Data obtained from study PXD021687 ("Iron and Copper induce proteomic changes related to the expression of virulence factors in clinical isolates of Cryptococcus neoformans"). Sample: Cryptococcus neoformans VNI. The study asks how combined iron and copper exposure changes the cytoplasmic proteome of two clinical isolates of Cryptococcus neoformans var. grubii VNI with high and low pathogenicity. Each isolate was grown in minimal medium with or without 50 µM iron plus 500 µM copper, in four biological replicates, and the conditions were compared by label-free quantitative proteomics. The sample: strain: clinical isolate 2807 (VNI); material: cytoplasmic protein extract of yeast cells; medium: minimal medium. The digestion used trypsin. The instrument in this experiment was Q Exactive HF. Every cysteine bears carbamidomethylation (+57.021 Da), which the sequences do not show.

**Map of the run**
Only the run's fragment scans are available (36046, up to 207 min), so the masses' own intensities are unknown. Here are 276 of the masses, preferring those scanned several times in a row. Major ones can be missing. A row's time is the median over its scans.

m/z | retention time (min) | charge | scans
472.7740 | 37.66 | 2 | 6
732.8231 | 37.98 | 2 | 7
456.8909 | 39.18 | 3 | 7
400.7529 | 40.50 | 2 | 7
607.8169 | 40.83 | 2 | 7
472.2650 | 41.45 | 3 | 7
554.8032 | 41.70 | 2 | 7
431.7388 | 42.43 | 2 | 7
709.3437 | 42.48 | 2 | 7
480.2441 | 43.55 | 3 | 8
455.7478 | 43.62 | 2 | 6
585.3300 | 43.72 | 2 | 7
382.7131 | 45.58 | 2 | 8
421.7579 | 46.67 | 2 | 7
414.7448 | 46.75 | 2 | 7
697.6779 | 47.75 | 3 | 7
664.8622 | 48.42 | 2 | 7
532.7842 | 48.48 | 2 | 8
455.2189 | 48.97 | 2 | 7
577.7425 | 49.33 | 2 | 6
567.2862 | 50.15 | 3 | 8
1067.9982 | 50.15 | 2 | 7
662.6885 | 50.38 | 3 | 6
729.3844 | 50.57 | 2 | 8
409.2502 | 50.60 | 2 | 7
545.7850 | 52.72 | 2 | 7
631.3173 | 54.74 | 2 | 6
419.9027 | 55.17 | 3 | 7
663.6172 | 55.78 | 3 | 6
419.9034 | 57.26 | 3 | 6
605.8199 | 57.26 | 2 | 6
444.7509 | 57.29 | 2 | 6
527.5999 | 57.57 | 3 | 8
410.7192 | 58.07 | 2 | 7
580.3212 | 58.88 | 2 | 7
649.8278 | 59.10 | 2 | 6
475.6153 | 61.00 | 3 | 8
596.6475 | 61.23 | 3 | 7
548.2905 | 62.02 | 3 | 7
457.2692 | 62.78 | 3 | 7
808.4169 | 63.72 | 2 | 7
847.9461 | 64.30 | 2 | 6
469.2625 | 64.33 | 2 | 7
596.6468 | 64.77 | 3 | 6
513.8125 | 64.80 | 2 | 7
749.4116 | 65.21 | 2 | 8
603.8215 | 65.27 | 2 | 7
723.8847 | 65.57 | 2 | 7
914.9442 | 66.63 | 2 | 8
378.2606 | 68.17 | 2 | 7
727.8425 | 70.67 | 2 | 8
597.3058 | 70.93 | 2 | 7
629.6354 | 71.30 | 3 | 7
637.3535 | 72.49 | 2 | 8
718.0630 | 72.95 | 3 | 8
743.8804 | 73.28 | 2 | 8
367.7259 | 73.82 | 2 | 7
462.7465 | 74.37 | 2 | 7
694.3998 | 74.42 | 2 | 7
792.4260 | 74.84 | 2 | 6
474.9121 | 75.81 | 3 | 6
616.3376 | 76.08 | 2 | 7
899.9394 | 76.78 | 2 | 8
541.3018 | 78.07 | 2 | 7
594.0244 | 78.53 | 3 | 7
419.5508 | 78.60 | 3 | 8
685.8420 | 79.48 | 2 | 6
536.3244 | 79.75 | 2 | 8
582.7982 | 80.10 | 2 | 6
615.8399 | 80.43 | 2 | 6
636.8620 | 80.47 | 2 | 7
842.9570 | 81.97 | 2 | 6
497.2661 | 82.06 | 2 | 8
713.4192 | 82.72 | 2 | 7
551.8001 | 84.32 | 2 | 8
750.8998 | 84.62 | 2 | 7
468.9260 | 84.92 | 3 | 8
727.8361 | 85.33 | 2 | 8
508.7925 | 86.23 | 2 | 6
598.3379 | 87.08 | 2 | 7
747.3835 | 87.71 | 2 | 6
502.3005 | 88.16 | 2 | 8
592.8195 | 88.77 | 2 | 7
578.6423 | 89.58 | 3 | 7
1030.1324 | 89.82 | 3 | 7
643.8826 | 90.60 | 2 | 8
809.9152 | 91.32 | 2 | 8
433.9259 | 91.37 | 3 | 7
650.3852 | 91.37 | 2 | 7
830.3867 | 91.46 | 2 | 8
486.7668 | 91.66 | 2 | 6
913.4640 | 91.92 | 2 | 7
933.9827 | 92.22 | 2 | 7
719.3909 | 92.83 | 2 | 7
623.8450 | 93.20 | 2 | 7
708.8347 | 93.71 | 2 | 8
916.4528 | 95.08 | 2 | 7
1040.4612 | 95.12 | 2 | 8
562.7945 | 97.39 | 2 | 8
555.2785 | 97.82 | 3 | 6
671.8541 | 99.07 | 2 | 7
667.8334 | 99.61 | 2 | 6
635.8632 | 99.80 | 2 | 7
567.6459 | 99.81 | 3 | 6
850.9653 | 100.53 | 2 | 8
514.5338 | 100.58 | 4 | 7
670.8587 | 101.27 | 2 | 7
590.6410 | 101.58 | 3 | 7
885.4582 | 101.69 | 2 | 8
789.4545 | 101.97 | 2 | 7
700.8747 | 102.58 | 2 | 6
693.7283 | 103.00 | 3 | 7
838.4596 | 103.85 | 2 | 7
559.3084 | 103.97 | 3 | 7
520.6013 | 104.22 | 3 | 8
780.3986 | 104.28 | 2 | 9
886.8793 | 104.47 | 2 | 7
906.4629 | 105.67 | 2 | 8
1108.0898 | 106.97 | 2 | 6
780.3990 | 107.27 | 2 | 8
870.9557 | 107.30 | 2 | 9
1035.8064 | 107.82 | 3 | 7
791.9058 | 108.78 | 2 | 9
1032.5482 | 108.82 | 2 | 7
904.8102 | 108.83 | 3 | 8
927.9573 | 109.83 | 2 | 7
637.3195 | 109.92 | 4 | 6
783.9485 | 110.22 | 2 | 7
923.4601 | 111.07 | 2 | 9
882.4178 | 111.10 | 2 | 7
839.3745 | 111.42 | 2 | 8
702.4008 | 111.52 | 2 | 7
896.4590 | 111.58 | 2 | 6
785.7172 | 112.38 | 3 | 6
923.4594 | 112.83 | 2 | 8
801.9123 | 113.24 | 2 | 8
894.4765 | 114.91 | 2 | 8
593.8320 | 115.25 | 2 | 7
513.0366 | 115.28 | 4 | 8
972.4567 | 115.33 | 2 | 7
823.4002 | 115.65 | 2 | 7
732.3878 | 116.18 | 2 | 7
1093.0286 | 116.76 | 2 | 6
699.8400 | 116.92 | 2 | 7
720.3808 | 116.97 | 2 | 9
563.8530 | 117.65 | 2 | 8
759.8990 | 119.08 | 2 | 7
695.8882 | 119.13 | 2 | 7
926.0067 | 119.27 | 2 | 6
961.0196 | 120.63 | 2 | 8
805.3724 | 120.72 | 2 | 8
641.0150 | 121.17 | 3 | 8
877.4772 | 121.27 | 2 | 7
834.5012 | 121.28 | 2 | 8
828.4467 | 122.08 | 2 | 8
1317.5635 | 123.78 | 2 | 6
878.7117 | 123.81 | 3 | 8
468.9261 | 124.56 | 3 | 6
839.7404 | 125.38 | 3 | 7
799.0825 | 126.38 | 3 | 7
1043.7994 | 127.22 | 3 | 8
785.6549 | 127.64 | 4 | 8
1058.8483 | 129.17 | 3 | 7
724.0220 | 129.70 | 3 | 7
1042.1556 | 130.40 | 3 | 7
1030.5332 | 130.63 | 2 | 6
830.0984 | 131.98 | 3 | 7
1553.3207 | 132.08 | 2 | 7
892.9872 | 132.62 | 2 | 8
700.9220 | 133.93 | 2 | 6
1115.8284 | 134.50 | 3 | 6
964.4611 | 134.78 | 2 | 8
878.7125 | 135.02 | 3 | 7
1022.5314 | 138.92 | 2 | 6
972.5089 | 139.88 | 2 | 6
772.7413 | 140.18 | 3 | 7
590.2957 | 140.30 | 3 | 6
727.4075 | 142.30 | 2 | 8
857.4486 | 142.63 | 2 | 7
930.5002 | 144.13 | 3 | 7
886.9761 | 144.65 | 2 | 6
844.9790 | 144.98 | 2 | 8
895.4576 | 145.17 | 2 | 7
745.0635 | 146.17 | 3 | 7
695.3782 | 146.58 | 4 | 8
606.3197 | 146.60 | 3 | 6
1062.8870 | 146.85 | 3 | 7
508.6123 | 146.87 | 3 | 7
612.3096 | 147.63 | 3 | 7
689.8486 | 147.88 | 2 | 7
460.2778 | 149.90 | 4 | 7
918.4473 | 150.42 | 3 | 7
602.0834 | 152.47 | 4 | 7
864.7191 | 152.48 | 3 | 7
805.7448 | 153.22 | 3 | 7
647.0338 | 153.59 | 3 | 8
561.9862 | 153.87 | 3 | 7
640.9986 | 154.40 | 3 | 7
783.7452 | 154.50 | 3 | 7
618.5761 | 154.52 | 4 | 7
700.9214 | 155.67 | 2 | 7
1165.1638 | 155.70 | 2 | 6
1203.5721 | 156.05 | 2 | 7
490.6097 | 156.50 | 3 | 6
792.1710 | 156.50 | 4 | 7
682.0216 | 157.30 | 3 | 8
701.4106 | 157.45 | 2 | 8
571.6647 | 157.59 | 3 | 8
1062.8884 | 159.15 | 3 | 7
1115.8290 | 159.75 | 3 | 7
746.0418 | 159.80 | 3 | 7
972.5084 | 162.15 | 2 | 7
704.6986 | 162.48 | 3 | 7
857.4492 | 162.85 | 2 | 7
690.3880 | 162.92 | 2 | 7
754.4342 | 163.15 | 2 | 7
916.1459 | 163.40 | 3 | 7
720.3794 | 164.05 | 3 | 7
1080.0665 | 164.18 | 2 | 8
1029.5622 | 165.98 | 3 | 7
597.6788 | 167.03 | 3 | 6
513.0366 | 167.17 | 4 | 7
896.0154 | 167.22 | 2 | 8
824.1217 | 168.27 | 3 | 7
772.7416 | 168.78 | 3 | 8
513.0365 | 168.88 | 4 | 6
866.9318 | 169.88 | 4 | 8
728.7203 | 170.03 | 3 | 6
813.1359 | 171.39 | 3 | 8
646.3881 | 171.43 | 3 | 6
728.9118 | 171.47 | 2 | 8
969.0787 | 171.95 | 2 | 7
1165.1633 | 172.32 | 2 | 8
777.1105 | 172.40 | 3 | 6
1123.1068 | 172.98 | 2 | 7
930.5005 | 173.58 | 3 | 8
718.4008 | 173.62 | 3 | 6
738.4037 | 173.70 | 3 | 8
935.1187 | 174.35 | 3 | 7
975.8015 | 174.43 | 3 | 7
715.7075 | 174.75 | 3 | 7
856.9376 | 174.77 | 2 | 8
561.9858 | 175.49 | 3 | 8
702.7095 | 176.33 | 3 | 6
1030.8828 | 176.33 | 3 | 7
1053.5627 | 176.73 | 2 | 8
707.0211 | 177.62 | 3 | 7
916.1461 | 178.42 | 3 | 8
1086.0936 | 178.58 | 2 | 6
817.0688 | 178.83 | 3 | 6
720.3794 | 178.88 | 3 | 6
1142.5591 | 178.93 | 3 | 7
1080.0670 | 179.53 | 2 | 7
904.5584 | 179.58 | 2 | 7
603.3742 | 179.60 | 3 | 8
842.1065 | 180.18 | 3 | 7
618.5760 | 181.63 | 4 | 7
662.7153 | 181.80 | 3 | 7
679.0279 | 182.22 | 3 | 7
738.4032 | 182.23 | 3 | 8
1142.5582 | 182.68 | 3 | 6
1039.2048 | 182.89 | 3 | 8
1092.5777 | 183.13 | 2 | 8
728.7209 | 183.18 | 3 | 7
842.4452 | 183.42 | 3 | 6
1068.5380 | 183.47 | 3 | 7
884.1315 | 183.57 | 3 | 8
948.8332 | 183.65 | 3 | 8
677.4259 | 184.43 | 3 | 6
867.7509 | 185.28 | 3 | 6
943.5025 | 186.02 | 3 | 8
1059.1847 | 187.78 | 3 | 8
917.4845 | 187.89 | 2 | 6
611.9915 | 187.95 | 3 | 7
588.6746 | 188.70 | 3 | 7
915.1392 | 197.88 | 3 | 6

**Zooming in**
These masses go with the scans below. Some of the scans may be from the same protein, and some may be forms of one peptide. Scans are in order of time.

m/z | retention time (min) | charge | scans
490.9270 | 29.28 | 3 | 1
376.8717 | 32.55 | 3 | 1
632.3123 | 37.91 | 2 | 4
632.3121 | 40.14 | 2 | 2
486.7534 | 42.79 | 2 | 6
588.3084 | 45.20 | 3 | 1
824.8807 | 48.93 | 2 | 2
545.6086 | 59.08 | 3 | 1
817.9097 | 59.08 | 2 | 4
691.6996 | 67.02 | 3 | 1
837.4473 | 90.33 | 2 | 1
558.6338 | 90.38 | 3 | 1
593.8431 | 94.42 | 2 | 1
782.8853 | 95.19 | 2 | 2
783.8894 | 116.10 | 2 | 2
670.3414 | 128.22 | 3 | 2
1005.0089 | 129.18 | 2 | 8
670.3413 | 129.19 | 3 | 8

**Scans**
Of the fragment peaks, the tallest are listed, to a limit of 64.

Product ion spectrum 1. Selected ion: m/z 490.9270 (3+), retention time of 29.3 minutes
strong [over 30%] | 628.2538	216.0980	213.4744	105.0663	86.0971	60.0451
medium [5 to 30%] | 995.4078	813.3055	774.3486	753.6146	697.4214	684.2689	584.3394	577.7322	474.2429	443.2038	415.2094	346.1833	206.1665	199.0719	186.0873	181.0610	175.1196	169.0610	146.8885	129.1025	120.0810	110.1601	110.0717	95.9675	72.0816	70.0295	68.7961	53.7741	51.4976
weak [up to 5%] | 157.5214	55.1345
Annotated peaks: y1 +R (175.1196); y3 +GN (346.1833); y4 +Q (474.2429); y7 +AND (774.3486); b6 (584.3394); b7 +I (697.4214); immonium V (72.0816); immonium L/I (86.0971)
First choice: GGKVEIIANDQGNR
Assignment confidence: 90%

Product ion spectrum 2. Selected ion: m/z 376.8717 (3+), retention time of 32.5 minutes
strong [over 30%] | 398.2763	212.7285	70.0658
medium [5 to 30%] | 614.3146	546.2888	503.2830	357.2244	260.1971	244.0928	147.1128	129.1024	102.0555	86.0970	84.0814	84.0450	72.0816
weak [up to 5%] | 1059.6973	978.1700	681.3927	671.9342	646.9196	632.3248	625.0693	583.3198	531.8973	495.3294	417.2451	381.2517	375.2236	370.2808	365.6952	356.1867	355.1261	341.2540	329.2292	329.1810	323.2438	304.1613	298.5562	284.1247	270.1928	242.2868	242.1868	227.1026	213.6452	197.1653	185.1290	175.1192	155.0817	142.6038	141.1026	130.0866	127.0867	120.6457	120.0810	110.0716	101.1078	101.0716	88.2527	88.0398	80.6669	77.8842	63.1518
Annotated peaks: y1 +R (175.1192); y2 +E (304.1613); y3 +I (417.2451); y4 +E (546.2888); b2 +RL (270.1928); b3 +S (357.2244); b5 +PE (583.3198); b2-NH3++ (127.0867); a3 (329.2292); immonium P (70.0658); immonium E-H2O (84.0450); immonium L/I (86.0970); immonium E (102.0555)
First choice: RLSPEEIER
Assignment confidence: 99%
Looks chimeric with: KVLGPEGADIK, charge 3, m/z 376.22; its peaks: y1 (147.1128); y2 (260.1971); b3 (341.2540); y3 (375.2236); b4 (398.2763); b5 (495.3294); y5 (503.2830); y6 (632.3248); b7 (681.3927)

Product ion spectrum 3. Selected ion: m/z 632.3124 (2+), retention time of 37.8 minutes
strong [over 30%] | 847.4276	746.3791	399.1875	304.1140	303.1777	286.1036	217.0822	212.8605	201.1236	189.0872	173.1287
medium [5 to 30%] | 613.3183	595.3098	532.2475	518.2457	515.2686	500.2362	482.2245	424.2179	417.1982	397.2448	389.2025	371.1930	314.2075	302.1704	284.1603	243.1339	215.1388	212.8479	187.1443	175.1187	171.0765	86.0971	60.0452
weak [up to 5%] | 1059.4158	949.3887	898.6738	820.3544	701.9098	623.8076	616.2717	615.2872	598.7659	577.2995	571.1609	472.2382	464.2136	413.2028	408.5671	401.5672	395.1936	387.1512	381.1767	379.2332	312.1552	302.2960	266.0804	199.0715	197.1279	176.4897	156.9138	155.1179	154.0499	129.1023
Annotated peaks: y1 +R (175.1187); y2 +Q (303.1777); y4 +ND (532.2475); y6 +IT (746.3791); y7 +T (847.4276); y7++ (424.2179); b2 +SE (217.0822); b3 +S (304.1140); b4 +I (417.1982); b5 +T (518.2457); y5-H2O (615.2872); y5-NH3 (616.2717); y9-H2O++ (515.2686); b2-H2O (199.0715); b3-H2O (286.1036); b4-H2O (399.1875); b5-H2O (500.2362); b6-H2O (613.3183); a1 (60.0452); a2 (189.0872); a4 (389.2025); internal SI-CO (173.1287); internal IT-CO (187.1443); internal IT-H2O (197.1279); internal SI (201.1236); internal IT (215.1388); internal SIT-H2O (284.1603); internal SIT (302.1704); immonium L/I (86.0971)
First choice: SESITITNDQR
Assignment confidence: 99%

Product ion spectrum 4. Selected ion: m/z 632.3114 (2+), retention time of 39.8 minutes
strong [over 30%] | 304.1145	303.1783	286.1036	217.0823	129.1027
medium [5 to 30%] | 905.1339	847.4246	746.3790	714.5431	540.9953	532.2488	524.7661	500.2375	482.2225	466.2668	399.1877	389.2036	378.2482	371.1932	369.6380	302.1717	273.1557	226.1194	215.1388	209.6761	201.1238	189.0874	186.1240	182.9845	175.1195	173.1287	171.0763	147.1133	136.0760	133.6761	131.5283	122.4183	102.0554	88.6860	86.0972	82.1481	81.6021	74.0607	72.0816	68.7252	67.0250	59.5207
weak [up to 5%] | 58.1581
The same precursor as scan 3, but 2 min later. Shared peaks include that scan's b2, b3, y1, y2, y4, y6 and y7.
Annotated peaks: y1 +R (175.1195); y2 +Q (303.1783); y4 +ND (532.2488); y6 +IT (746.3790); y7 +T (847.4246); b2 +SE (217.0823); b3 +S (304.1145); b3-H2O (286.1036); b4-H2O (399.1877); b5-H2O (500.2375); a2 (189.0874); internal SI-CO (173.1287); internal SI (201.1238); internal IT (215.1388); internal SIT (302.1717); immonium T (74.0607); immonium L/I (86.0972); immonium E (102.0554)
First choice: SESITITNDQR
Assignment confidence: 99%

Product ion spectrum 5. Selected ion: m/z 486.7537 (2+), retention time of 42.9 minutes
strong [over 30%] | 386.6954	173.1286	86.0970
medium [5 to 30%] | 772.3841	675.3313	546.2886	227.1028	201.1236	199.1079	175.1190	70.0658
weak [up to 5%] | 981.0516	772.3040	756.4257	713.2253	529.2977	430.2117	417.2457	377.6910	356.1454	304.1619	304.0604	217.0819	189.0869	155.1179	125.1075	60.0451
Against scan 2, the neutral mass is about 156.10 Da lighter. The peaks in common include that scan's y1, y2, y3 and y4. Shifted by that mass: that scan's b3 to 201.1236 (b2 here).
Annotated peaks: y1 +R (175.1190); y2 +E (304.1619); y3 +I (417.2457); y4 +E (546.2886); y5 +E (675.3313); y6 +P (772.3841); y6++ (386.6954); y7++ +S (430.2117); b2 +LS (201.1236); y6-H2O++ (377.6910); a2 (173.1286); internal PE-CO (199.1079); internal PE (227.1028); internal PEE (356.1454); immonium S (60.0451); immonium P (70.0658); immonium L/I (86.0970)
First choice: LSPEEIER
Assignment confidence: 99%

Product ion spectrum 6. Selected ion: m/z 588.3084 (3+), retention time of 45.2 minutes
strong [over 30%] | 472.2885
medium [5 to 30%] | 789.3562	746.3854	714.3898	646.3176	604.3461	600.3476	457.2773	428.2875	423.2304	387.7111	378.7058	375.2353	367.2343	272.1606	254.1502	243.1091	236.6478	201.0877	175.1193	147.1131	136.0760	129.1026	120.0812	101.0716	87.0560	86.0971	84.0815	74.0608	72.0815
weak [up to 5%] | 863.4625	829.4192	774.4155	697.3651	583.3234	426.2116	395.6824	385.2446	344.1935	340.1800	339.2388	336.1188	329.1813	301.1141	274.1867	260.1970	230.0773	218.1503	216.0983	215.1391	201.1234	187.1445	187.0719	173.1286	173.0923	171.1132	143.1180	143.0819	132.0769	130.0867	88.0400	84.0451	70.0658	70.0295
Annotated peaks: y1 +R (175.1193); y2 +V (274.1867); y3 +T (375.2353); y4 +P (472.2885); y4++ (236.6478); y5 +Q (600.3476); y6 +N (714.3898); y7 +D (829.4192); b3 +KSQ (344.1935); b4 +I (457.2773); b5 +F (604.3461); b8 +STA (863.4625); b12++ (646.3176); y5-NH3 (583.3234); y6-NH3 (697.3651); b7-H2O (774.4155); b7-H2O++ (387.7111); b8-H2O++ (423.2304); internal AA (143.0819); internal TA (173.0923); internal TV-CO (173.1286); internal AD (187.0719); internal TV (201.1234); internal SQ (216.0983); internal DN (230.0773); internal NQ (243.1091); internal ADN (301.1141); internal SQI (329.1813); immonium P (70.0658); immonium V (72.0815); immonium T (74.0608); immonium Q-NH3 (84.0451); immonium K-NH3 (84.0815); immonium L/I (86.0971); immonium N (87.0560); immonium D (88.0400); immonium Q (101.0716); immonium F (120.0812)
First choice: KSQIFSTAADNQPTVR
Assignment confidence: 99%

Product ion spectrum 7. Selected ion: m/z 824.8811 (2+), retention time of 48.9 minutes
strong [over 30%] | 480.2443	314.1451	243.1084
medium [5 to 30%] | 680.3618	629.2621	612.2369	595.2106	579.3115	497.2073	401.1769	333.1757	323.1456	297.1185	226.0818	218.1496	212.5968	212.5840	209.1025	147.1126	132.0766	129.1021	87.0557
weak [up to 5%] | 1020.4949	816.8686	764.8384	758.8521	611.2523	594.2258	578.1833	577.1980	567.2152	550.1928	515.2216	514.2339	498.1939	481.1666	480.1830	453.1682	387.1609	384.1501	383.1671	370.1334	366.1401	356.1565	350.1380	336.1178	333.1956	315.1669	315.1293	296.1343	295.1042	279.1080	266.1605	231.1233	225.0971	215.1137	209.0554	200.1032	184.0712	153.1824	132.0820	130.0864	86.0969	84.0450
Annotated peaks: y1 +K (147.1126); y2 +A (218.1496); y3 +D (333.1757); y4 +F (480.2443); y5 +V (579.3115); y6 +T (680.3618); y9 +PEN (1020.4949); b2 +NQ (243.1084); b3 +A (314.1451); b4 +S (401.1769); b5 +N (515.2216); b6 +N (629.2621); y1-H2O (129.1021); y1-NH3 (130.0864); y3-H2O (315.1669); y14-H2O++ (758.8521); b2-H2O (225.0971); b2-NH3 (226.0818); b3-H2O (296.1343); b3-NH3 (297.1185); b4-H2O (383.1671); b4-NH3 (384.1501); b5-H2O (497.2073); b5-NH3 (498.1939); b6-H2O (611.2523); b6-NH3 (612.2369); a1 (87.0557); a2 (215.1137); internal QA (200.1032); internal ASNN (387.1609); immonium E-H2O (84.0450)
First choice: NQASNNPENTVFDAK
Assignment confidence: 99%

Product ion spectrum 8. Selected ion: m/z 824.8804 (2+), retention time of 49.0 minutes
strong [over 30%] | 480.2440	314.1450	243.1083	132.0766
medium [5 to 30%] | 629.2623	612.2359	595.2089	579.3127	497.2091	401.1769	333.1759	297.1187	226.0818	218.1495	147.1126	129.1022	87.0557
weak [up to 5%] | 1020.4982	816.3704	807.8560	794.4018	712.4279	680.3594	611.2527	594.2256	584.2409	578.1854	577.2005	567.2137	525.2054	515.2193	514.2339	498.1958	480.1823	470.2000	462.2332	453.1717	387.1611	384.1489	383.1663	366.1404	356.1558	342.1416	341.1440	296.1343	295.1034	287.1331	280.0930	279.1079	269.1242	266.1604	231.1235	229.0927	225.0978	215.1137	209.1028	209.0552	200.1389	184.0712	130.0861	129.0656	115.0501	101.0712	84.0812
The same precursor as scan 7 and at about the same time. Recurring here: scan 7's b6, y1, y2, y3, y4, y5, y6 and y9.
Annotated peaks: y1 +K (147.1126); y2 +A (218.1495); y3 +D (333.1759); y4 +F (480.2440); y5 +V (579.3127); y6 +T (680.3594); y7 +N (794.4018); y9 +PE (1020.4982); b2 +NQ (243.1083); b3 +A (314.1450); b4 +S (401.1769); b5 +N (515.2193); b6 +N (629.2623); y1-H2O (129.1022); y1-NH3 (130.0861); y2-H2O (200.1389); y4-H2O (462.2332); b2-H2O (225.0978); b2-NH3 (226.0818); b3-H2O (296.1343); b3-NH3 (297.1187); b4-H2O (383.1663); b4-NH3 (384.1489); b5-H2O (497.2091); b5-NH3 (498.1958); b6-H2O (611.2527); b6-NH3 (612.2359); a1 (87.0557); a2 (215.1137); prec-NH3++ (816.3704); internal NN (229.0927); internal QAS-H2O (269.1242); internal QAS (287.1331); internal NPE (341.1440); internal ASNN (387.1611); immonium K-NH3 (84.0812); immonium Q (101.0712)
First choice: NQASNNPENTVFDAK
Assignment confidence: 99%

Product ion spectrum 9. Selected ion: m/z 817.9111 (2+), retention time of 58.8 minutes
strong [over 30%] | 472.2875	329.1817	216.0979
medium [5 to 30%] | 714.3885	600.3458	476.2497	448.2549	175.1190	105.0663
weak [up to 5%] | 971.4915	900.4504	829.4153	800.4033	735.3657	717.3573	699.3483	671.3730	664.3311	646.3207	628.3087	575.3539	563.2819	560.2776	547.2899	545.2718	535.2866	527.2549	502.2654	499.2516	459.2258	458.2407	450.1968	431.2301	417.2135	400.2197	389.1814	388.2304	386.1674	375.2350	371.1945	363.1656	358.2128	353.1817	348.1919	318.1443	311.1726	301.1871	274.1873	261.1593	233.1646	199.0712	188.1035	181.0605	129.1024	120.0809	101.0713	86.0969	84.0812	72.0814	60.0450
Compared with scan 6, the neutral mass is about 128.10 Da lighter. Shared peaks include scan 6's y1, y2, y3, y4, y5, y6 and y7. Shifted by that mass: that scan's b3 to 216.0979 (b2 here), b4 to 329.1817 (b3 here), b5 to 476.2497 (b4 here), b8 to 735.3657 (b7 here).
Annotated peaks: y1 +R (175.1190); y2 +V (274.1873); y3 +T (375.2350); y4 +P (472.2875); y5 +Q (600.3458); y6 +N (714.3885); y7 +D (829.4153); y8 +A (900.4504); y9 +A (971.4915); b2 +SQ (216.0979); b3 +I (329.1817); b4 +F (476.2497); b5 +S (563.2819); b6 +T (664.3311); b7 +A (735.3657); b2-NH3 (199.0712); b3-H2O (311.1726); b4-H2O (458.2407); b4-NH3 (459.2258); b5-H2O (545.2718); b6-H2O (646.3207); b7-H2O (717.3573); a1 (60.0450); a2 (188.1035); a3 (301.1871); a4 (448.2549); a5 (535.2866); internal IF-CO (233.1646); internal IF (261.1593); internal IFS (348.1919); immonium V (72.0814); immonium L/I (86.0969); immonium Q (101.0713); immonium F (120.0809)
First choice: SQIFSTAADNQPTVR
Assignment confidence: 99%

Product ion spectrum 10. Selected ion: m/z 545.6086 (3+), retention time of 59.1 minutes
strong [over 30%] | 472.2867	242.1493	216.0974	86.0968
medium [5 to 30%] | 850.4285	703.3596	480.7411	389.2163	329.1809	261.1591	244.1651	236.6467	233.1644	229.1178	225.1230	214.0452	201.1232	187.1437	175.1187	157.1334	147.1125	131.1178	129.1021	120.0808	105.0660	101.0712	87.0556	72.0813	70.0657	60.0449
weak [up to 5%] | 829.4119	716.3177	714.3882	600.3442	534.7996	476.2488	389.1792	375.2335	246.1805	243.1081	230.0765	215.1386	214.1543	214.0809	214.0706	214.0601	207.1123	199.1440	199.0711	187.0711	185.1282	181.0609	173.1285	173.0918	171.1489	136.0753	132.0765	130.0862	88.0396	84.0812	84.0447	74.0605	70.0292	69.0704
Same neutral mass as scan 9, at another charge and at about the same time. Shared peaks include that scan's b3, b4, y1, y3, y4, y5, y6 and y7.
Annotated peaks: y1 +R (175.1187); y3 +TV (375.2335); y4 +P (472.2867); y4++ (236.6467); y5 +Q (600.3442); y6 +N (714.3882); y7 +D (829.4119); b2 +SQ (216.0974); b3 +I (329.1809); b4 +F (476.2488); b2-NH3 (199.0711); a1 (60.0449); internal TA (173.0918); internal TV-CO (173.1285); internal AD (187.0711); internal TV (201.1232); internal QI-CO (214.1543); internal DN (230.0765); internal IF-CO (233.1644); internal QI (242.1493); internal NQ (243.1081); internal IF (261.1591); internal QIF (389.2163); immonium P (70.0657); immonium V (72.0813); immonium T (74.0605); immonium Q-NH3 (84.0447); immonium L/I (86.0968); immonium N (87.0556); immonium D (88.0396); immonium Q (101.0712); immonium F (120.0808)
First choice: SQIFSTAADNQPTVR
Assignment confidence: 99%

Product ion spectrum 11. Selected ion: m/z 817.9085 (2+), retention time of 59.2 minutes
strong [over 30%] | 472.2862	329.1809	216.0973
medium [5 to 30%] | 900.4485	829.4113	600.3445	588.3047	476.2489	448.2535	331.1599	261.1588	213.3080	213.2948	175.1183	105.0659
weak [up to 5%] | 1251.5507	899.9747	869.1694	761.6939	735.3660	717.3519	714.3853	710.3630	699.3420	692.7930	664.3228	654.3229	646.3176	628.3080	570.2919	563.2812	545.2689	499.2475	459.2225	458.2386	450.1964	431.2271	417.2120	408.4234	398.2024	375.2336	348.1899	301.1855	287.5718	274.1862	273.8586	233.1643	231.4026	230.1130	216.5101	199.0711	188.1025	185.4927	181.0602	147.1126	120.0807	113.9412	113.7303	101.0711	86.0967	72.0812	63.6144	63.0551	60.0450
The same neutral mass as scan 10, at another charge and at about the same time. Recurring here: that scan's b3, b4, y1, y3, y4, y5, y6 and y7.
Annotated peaks: y1 +R (175.1183); y2 +V (274.1862); y3 +T (375.2336); y4 +P (472.2862); y5 +Q (600.3445); y6 +N (714.3853); y7 +D (829.4113); y8 +A (900.4485); y13++ (710.3630); b2 +SQ (216.0973); b3 +I (329.1809); b4 +F (476.2489); b5 +S (563.2812); b6 +T (664.3228); b7 +A (735.3660); b2-NH3 (199.0711); b4-H2O (458.2386); b4-NH3 (459.2225); b5-H2O (545.2689); b6-H2O (646.3176); b7-H2O (717.3519); a1 (60.0450); a2 (188.1025); a3 (301.1855); a4 (448.2535); internal IF-CO (233.1643); internal IF (261.1588); internal STAA (331.1599); internal IFS (348.1899); immonium V (72.0812); immonium L/I (86.0967); immonium Q (101.0711); immonium F (120.0807)
First choice: SQIFSTAADNQPTVR
Assignment confidence: 99%

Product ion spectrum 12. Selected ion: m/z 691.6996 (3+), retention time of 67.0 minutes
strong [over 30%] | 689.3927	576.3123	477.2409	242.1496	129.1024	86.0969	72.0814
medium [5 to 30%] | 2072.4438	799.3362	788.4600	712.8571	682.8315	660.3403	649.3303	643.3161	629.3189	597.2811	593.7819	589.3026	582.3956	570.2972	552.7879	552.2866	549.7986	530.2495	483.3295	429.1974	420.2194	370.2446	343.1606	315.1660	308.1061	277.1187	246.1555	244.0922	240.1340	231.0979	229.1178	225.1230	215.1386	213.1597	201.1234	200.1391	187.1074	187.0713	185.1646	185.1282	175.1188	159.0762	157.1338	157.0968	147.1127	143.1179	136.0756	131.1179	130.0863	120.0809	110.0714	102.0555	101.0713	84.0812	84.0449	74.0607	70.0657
Annotated peaks: y1 +R (175.1188); y4 +GST (420.2194); y5 +G (477.2409); y6 +V (576.3123); y7 +L (689.3927); y8 +V (788.4600); b2 +DA (187.0713); b3 +G (244.0922); b4 +V (343.1606); b11++ (593.7819); b12++ +V (643.3161); a2 (159.0762); a4 (315.1660); internal GV-CO (129.1024); internal GV (157.0968); internal VL-CO (185.1646); internal ID-CO (201.1234); internal VL (213.1597); internal ID (229.1178); internal DDVV (429.1974); immonium V (72.0814); immonium T (74.0607); immonium E-H2O (84.0449); immonium K-NH3 (84.0812); immonium L/I (86.0969); immonium E (102.0555)
First choice: DAGVKKDEIDDVVLVGGSTR
Assignment confidence: 99%

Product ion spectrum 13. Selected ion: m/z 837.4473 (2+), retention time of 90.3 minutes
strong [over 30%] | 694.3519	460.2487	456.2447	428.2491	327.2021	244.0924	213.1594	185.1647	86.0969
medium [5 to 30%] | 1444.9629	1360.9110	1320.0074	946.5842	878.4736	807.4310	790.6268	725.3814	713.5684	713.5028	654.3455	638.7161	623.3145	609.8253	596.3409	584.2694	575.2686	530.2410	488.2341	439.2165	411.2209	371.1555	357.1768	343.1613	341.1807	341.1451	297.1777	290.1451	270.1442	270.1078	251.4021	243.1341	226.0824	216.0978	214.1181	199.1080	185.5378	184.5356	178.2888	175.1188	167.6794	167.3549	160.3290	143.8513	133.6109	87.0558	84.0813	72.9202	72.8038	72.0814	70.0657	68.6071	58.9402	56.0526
Annotated peaks: y1 +R (175.1188); y2 +D (290.1451); y4 +GL (460.2487); y5 +Y (623.3145); y6 +A (694.3519); y7 +I (807.4310); y8 +A (878.4736); y12++ (609.8253); b2 +IV (213.1594); b3 +N (327.2021); b4 +E (456.2447); b6 +PT (654.3455); b7 +A (725.3814); b4-NH3 (439.2165); a2 (185.1647); a4 (428.2491); internal PT (199.1080); internal VN (214.1181); internal NE-CO (216.0978); internal NE-H2O (226.0824); internal NE (244.0924); internal PTA (270.1442); internal NEP (341.1451); internal PTAA (341.1807); internal VNE (343.1613); immonium P (70.0657); immonium V (72.0814); immonium L/I (86.0969); immonium N (87.0558)
First choice: IVNEPTAAAIAYGLDR
Assignment confidence: 99%

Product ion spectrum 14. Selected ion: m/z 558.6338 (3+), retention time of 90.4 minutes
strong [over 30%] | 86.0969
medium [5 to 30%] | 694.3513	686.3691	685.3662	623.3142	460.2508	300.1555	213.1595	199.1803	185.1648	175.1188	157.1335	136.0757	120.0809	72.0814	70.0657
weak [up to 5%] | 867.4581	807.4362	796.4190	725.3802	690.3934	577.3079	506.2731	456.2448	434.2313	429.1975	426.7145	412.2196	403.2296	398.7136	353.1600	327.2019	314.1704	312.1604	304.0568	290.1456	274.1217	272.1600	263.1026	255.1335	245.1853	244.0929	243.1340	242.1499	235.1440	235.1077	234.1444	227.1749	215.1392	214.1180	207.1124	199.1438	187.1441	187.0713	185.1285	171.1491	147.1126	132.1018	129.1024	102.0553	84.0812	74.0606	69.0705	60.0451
The same neutral mass as scan 13, at another charge and at about the same time. Shared peaks include that scan's b4, b7, y1, y2, y4, y5, y6 and y7.
Annotated peaks: y1 +R (175.1188); y2 +D (290.1456); y3 +L (403.2296); y4 +G (460.2508); y5 +Y (623.3142); y5++ (312.1604); y6 +A (694.3513); y7 +I (807.4362); b2 +IV (213.1595); b3 +N (327.2019); b4 +E (456.2448); b7 +PTA (725.3802); b8 +A (796.4190); b9 +A (867.4581); a2 (185.1648); internal AI-CO (157.1335); internal AI (185.1285); internal AY-CO (207.1124); internal VN (214.1180); internal AY (235.1077); internal NE (244.0929); internal PTAAA (412.2196); immonium P (70.0657); immonium V (72.0814); immonium T (74.0606); immonium L/I (86.0969); immonium E (102.0553); immonium Y (136.0757)
First choice: IVNEPTAAAIAYGLDR
Assignment confidence: 99%

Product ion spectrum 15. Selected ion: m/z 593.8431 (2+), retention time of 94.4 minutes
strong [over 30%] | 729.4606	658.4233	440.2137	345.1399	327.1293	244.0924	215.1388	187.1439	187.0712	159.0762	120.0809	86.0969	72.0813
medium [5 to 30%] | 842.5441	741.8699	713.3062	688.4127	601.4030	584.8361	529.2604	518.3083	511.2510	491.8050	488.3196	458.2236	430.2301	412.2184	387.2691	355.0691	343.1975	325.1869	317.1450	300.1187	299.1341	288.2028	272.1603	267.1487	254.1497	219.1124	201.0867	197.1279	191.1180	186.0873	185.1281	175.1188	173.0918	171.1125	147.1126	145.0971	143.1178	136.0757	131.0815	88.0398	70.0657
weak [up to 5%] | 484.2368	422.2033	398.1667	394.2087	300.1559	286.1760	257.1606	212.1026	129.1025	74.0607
Annotated peaks: y1 +R (175.1188); y2 +L (288.2028); y3 +V (387.2691); y4 +T (488.3196); y5 +L (601.4030); y6 +G (658.4233); y7 +A (729.4606); y8 +I (842.5441); b2 +DA (187.0712); b3 +G (244.0924); b4 +T (345.1399); b5 +I (458.2236); b6 +A (529.2604); y10-H2O++ (491.8050); b4-H2O (327.1293); b5-H2O (440.2137); b6-H2O (511.2510); a1 (88.0398); a2 (159.0762); a4 (317.1450); a5 (430.2301); prec-H2O++ (584.8361); internal GL-CO (143.1178); internal GL (171.1125); internal IA (185.1281); internal TI-CO (187.1439); internal TI-H2O (197.1279); internal TI (215.1388); internal GTI-H2O (254.1497); internal GTI (272.1603); internal TIA (286.1760); internal AGTI (343.1975); immonium V (72.0813); immonium T (74.0607); immonium L/I (86.0969)
First choice: DAGTIAGLTVLR
Assignment confidence: 99%

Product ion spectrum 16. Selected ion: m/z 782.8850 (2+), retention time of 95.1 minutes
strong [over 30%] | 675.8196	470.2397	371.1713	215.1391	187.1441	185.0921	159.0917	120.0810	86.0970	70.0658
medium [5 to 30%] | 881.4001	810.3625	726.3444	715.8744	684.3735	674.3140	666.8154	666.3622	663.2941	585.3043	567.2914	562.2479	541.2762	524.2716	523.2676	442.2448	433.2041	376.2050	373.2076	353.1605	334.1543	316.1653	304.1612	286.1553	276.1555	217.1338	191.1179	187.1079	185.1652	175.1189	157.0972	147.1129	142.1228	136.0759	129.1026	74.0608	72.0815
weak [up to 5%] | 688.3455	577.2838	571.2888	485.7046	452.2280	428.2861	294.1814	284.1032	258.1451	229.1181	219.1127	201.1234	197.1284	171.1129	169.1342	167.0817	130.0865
Annotated peaks: y1 +R (175.1189); y2 +E (304.1612); y3 +E (433.2041); y4 +E (562.2479); y5 +T (663.2941); y6 +F (810.3625); y7 +A (881.4001); y11++ (675.8196); y12++ +T (726.3444); b2 +IT (215.1391); b5 +PSW (585.3043); b6 +V (684.3735); y11-H2O++ (666.8154); b2-H2O (197.1284); b3-H2O (294.1814); b5-H2O (567.2914); b6-H2O (666.3622); a2 (187.1441); internal PS-CO (157.0972); internal PS-H2O (167.0817); internal VA (171.1129); internal PS (185.0921); internal AF-CO (191.1179); internal AF (219.1127); internal WV (286.1553); internal PSW-H2O (353.1605); internal PSW (371.1713); internal PSWV (470.2397); internal PSWVA (541.2762); internal PSWVAF (688.3455); immonium P (70.0658); immonium V (72.0815); immonium T (74.0608); immonium L/I (86.0970); immonium F (120.0810); immonium W (159.0917)
First choice: ITPSWVAFTEEER
Assignment confidence: 99%

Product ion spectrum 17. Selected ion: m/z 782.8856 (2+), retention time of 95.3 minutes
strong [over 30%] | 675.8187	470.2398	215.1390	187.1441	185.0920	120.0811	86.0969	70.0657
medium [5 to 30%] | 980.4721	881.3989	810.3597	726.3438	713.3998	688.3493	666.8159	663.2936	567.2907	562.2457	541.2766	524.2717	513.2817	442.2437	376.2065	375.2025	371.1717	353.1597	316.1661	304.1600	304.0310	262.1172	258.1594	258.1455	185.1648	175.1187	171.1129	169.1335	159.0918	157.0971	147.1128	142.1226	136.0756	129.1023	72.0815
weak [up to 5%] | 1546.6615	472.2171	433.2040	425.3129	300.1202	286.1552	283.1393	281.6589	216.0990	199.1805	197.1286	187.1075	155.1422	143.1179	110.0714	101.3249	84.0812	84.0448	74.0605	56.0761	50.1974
Same precursor as scan 16 and at about the same time. Recurring here: scan 16's y2, y3, y4, y5, y6, y7, y11++ and y12++.
Annotated peaks: y1 +R (175.1187); y2 +E (304.1600); y3 +E (433.2040); y4 +E (562.2457); y5 +T (663.2936); y6 +F (810.3597); y7 +A (881.3989); y8 +V (980.4721); y11++ +PSW (675.8187); y12++ +T (726.3438); b2 +IT (215.1390); y11-H2O++ (666.8159); b2-H2O (197.1286); b5-H2O (567.2907); a2 (187.1441); internal VA-CO (143.1179); internal PS-CO (157.0971); internal VA (171.1129); internal PS (185.0920); internal WV-CO (258.1594); internal WV (286.1552); internal PSW-H2O (353.1597); internal PSW (371.1717); internal PSWV (470.2398); internal TPSW (472.2171); internal PSWVA (541.2766); internal PSWVAF (688.3493); immonium P (70.0657); immonium V (72.0815); immonium T (74.0605); immonium E-H2O (84.0448); immonium L/I (86.0969); immonium F (120.0811); immonium W (159.0918)
First choice: ITPSWVAFTEEER
Assignment confidence: 99%

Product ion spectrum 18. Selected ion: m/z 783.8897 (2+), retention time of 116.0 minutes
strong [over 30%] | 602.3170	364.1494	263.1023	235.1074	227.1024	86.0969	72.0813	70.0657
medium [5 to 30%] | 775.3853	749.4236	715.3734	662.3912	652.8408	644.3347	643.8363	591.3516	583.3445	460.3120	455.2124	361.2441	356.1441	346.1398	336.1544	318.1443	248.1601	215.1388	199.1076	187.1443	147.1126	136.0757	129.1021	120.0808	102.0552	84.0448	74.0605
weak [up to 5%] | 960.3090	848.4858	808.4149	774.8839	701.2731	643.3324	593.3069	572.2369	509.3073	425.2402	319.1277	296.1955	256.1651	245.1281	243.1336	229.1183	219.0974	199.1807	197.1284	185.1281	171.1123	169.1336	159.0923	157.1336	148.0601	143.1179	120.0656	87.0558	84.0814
Annotated peaks: y1 +K (147.1126); y2 +T (248.1601); y3 +L (361.2441); y4 +V (460.3120); y5 +M (591.3516); y6 +A (662.3912); y7 +S (749.4236); y8 +V (848.4858); y11++ +PEE (602.3170); y12++ +T (652.8408); b2 +DF (263.1023); b3 +T (364.1494); y1-H2O (129.1021); y11-H2O++ (593.3069); y12-H2O++ (643.8363); b3-H2O (346.1398); b5-H2O (572.2369); b6-H2O (701.2731); a2 (235.1074); a3 (336.1544); prec-H2O++ (774.8839); internal TP-CO (171.1123); internal LT-CO (187.1443); internal LT-H2O (197.1284); internal TP (199.1076); internal LT (215.1388); internal PE (227.1024); internal EV (229.1183); internal PEE (356.1441); internal PEEV (455.2124); immonium P (70.0657); immonium V (72.0813); immonium T (74.0605); immonium E-H2O (84.0448); immonium K-NH3 (84.0814); immonium L/I (86.0969); immonium E (102.0552); immonium F (120.0808); y12-H2O++ iso1 (644.3347); prec-H2O++ iso1 (775.3853)
First choice: DFTPEEVSAMVLTK
Assignment confidence: 99%

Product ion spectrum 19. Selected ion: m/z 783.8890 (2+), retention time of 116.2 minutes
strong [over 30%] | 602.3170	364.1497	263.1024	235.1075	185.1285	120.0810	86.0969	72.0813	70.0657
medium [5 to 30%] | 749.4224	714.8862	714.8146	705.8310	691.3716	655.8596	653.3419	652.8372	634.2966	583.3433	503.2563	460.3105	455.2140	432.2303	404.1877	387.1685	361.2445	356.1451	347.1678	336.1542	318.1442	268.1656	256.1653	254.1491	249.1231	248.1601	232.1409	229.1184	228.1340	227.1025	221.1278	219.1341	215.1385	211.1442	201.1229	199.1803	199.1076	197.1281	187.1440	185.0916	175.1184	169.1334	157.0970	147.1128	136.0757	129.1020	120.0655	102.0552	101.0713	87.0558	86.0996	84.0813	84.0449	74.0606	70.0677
Same precursor as scan 18 and at about the same time. Shared peaks include that scan's b3, y1, y2, y3, y4, y7, y11++ and y12++.
Annotated peaks: y1 +K (147.1128); y2 +T (248.1601); y3 +L (361.2445); y4 +V (460.3105); y7 +SAM (749.4224); y11++ (602.3170); y12++ +T (652.8372); b2 +DF (263.1024); b3 +T (364.1497); y1-H2O (129.1020); a2 (235.1075); a3 (336.1542); internal LT-CO (187.1440); internal LT-H2O (197.1281); internal TP (199.1076); internal EV-CO (201.1229); internal LT (215.1385); internal FT-CO (221.1278); internal PE (227.1025); internal EV (229.1184); internal FT (249.1231); internal PEE (356.1451); internal PEEV (455.2140); immonium P (70.0657); immonium V (72.0813); immonium T (74.0606); immonium E-H2O (84.0449); immonium K-NH3 (84.0813); immonium L/I (86.0969); immonium E (102.0552); immonium F (120.0810)
First choice: DFTPEEVSAMVLTK
Assignment confidence: 99%

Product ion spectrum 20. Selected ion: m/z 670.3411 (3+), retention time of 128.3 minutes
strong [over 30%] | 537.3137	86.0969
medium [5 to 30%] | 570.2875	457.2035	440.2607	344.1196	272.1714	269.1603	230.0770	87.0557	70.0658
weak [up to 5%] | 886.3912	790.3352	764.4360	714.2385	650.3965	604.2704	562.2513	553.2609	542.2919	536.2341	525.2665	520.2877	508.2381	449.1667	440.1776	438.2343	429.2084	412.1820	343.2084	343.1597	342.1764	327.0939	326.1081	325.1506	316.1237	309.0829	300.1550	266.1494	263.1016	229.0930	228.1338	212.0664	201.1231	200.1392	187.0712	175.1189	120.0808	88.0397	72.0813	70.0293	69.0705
Annotated peaks: y1 +R (175.1189); y2 +P (272.1714); y3 +A (343.2084); y4 +P (440.2607); y5 +P (537.3137); y5++ (269.1603); y6 +I (650.3965); y7 +N (764.4360); b2 +DN (230.0770); b3 +N (344.1196); b4 +L (457.2035); b5 +L (570.2875); y5-NH3 (520.2877); b2-H2O (212.0664); b3-H2O (326.1081); b3-NH3 (327.0939); b4-NH3 (440.1776); b5-NH3 (553.2609); b8-NH3 (886.3912); a1 (88.0397); a3 (316.1237); a4 (429.2084); a5 (542.2919); internal GE (187.0712); internal NL-CO (200.1392); internal NL (228.1338); internal NN (229.0930); internal FD (263.1016); internal PPA (266.1494); internal LGE (300.1550); internal NNL (342.1764); internal DLN (343.1597); internal GEFD (449.1667); immonium P (70.0658); immonium L/I (86.0969); immonium N (87.0557); immonium F (120.0808)
First choice: DNNLLGEFDLNNIPPAPR
Assignment confidence: 99%

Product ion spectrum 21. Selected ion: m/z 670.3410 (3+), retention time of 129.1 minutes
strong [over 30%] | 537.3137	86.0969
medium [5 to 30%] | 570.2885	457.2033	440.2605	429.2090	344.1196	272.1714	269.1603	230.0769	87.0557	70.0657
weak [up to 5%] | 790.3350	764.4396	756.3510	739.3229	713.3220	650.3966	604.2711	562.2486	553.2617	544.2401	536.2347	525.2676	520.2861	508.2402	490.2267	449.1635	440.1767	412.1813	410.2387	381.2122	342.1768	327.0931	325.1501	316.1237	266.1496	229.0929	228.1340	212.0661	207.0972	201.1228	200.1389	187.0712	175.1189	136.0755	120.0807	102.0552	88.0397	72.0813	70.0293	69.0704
Same precursor as scan 20. Recurring here: that scan's b5, y1, y2, y4, y5, y5++, y6 and y7.
Annotated peaks: y1 +R (175.1189); y2 +P (272.1714); y4 +PA (440.2605); y5 +P (537.3137); y5++ (269.1603); y6 +I (650.3966); y7 +N (764.4396); b2 +DN (230.0769); b3 +N (344.1196); b4 +L (457.2033); b5 +L (570.2885); b7 +GE (756.3510); y5-NH3 (520.2861); b2-H2O (212.0661); b3-NH3 (327.0931); b4-NH3 (440.1767); b5-NH3 (553.2617); b7-NH3 (739.3229); a1 (88.0397); a3 (316.1237); a4 (429.2090); internal GE (187.0712); internal NL-CO (200.1389); internal NL (228.1340); internal NN (229.0929); internal PPA (266.1496); internal NNL (342.1768); internal GEFD (449.1635); internal FDLN (490.2267); immonium P (70.0657); immonium L/I (86.0969); immonium N (87.0557); immonium E (102.0552); immonium F (120.0807)
First choice: DNNLLGEFDLNNIPPAPR
Assignment confidence: 99%

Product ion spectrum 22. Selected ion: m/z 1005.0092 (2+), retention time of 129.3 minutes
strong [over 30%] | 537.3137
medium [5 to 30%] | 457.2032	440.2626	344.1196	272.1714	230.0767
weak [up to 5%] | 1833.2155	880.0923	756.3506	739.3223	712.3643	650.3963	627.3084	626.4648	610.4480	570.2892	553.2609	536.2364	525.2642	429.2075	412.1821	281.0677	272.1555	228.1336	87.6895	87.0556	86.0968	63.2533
Same neutral mass as scan 20, at another charge. Shared peaks include scan 20's b2, b3, b4, b5, y2, y4, y5 and y6.
Annotated peaks: y2 +PR (272.1714); y4 +PA (440.2626); y5 +P (537.3137); y6 +I (650.3963); b2 +DN (230.0767); b3 +N (344.1196); b4 +L (457.2032); b5 +L (570.2892); b6 +G (627.3084); b7 +E (756.3506); b5-NH3 (553.2609); b7-NH3 (739.3223); a4 (429.2075); internal NL (228.1336); immonium L/I (86.0968); immonium N (87.0556)
First choice: DNNLLGEFDLNNIPPAPR
Assignment confidence: 99%

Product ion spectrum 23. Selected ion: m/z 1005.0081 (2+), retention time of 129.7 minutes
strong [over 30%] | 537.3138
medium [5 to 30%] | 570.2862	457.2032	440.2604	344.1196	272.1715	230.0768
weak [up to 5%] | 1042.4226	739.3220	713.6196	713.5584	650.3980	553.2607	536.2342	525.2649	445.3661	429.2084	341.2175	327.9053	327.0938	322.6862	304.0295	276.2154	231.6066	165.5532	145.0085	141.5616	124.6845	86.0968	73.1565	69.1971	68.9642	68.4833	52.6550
The same neutral mass as scan 20, in a different charge state. The peaks in common include scan 20's b2, b3, b4, b5, y2, y4, y5 and y6.
Annotated peaks: y2 +PR (272.1715); y4 +PA (440.2604); y5 +P (537.3138); y6 +I (650.3980); b2 +DN (230.0768); b3 +N (344.1196); b4 +L (457.2032); b5 +L (570.2862); b3-NH3 (327.0938); b5-NH3 (553.2607); b7-NH3 (739.3220); a4 (429.2084); internal NLL (341.2175); immonium L/I (86.0968)
First choice: DNNLLGEFDLNNIPPAPR
Assignment confidence: 90%

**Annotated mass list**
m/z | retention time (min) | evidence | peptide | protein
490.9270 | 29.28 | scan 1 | GGKVEIIANDQGNR | Heat shock 70 kDa protein C (J9VW24)
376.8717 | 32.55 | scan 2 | RLSPEEIER | Heat shock 70 kDa protein C (J9VW24)
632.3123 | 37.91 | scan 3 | SESITITNDQR | Heat shock 70 kDa protein C (J9VW24)
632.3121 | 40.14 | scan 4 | SESITITNDQR | Heat shock 70 kDa protein C (J9VW24)
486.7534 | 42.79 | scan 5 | LSPEEIER | Heat shock 70 kDa protein C (J9VW24)
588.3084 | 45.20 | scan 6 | KSQIFSTAADNQPTVR | Heat shock 70 kDa protein C (J9VW24)
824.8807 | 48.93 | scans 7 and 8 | NQASNNPENTVFDAK | Heat shock 70 kDa protein C (J9VW24)
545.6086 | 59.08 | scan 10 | SQIFSTAADNQPTVR | Heat shock 70 kDa protein C (J9VW24)
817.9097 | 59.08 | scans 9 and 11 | SQIFSTAADNQPTVR | Heat shock 70 kDa protein C (J9VW24)
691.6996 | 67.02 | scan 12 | DAGVKKDEIDDVVLVGGSTR | Heat shock 70 kDa protein C (J9VW24)
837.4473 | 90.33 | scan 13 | IVNEPTAAAIAYGLDR | Heat shock 70 kDa protein C (J9VW24)
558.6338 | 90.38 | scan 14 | IVNEPTAAAIAYGLDR | Heat shock 70 kDa protein C (J9VW24)
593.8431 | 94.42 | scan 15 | DAGTIAGLTVLR | Heat shock 70 kDa protein C (J9VW24)
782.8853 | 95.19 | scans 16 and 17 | ITPSWVAFTEEER | Heat shock 70 kDa protein C (J9VW24)
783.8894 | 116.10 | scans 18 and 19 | DFTPEEVSAMVLTK | Heat shock 70 kDa protein C (J9VW24)
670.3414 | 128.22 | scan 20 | DNNLLGEFDLNNIPPAPR | Heat shock 70 kDa protein C (J9VW24)
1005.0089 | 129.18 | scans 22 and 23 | DNNLLGEFDLNNIPPAPR | Heat shock 70 kDa protein C (J9VW24)
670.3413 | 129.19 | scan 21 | DNNLLGEFDLNNIPPAPR | Heat shock 70 kDa protein C (J9VW24)

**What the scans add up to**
- Scans 1, 2, 3, 4, 5, 6, 7, 8, 9, 10, 11, 12, 13, 14, 15, 16, 17, 18, 19, 20, 21, 22 and 23: 13 peptides of Heat shock 70 kDa protein C (CNAG_06443, J9VW24). These scans cover residues 72-98, 106-120, 162-175, 209-236, 372-391, 471-486, 499-516 and 545-564 of its 679 residues.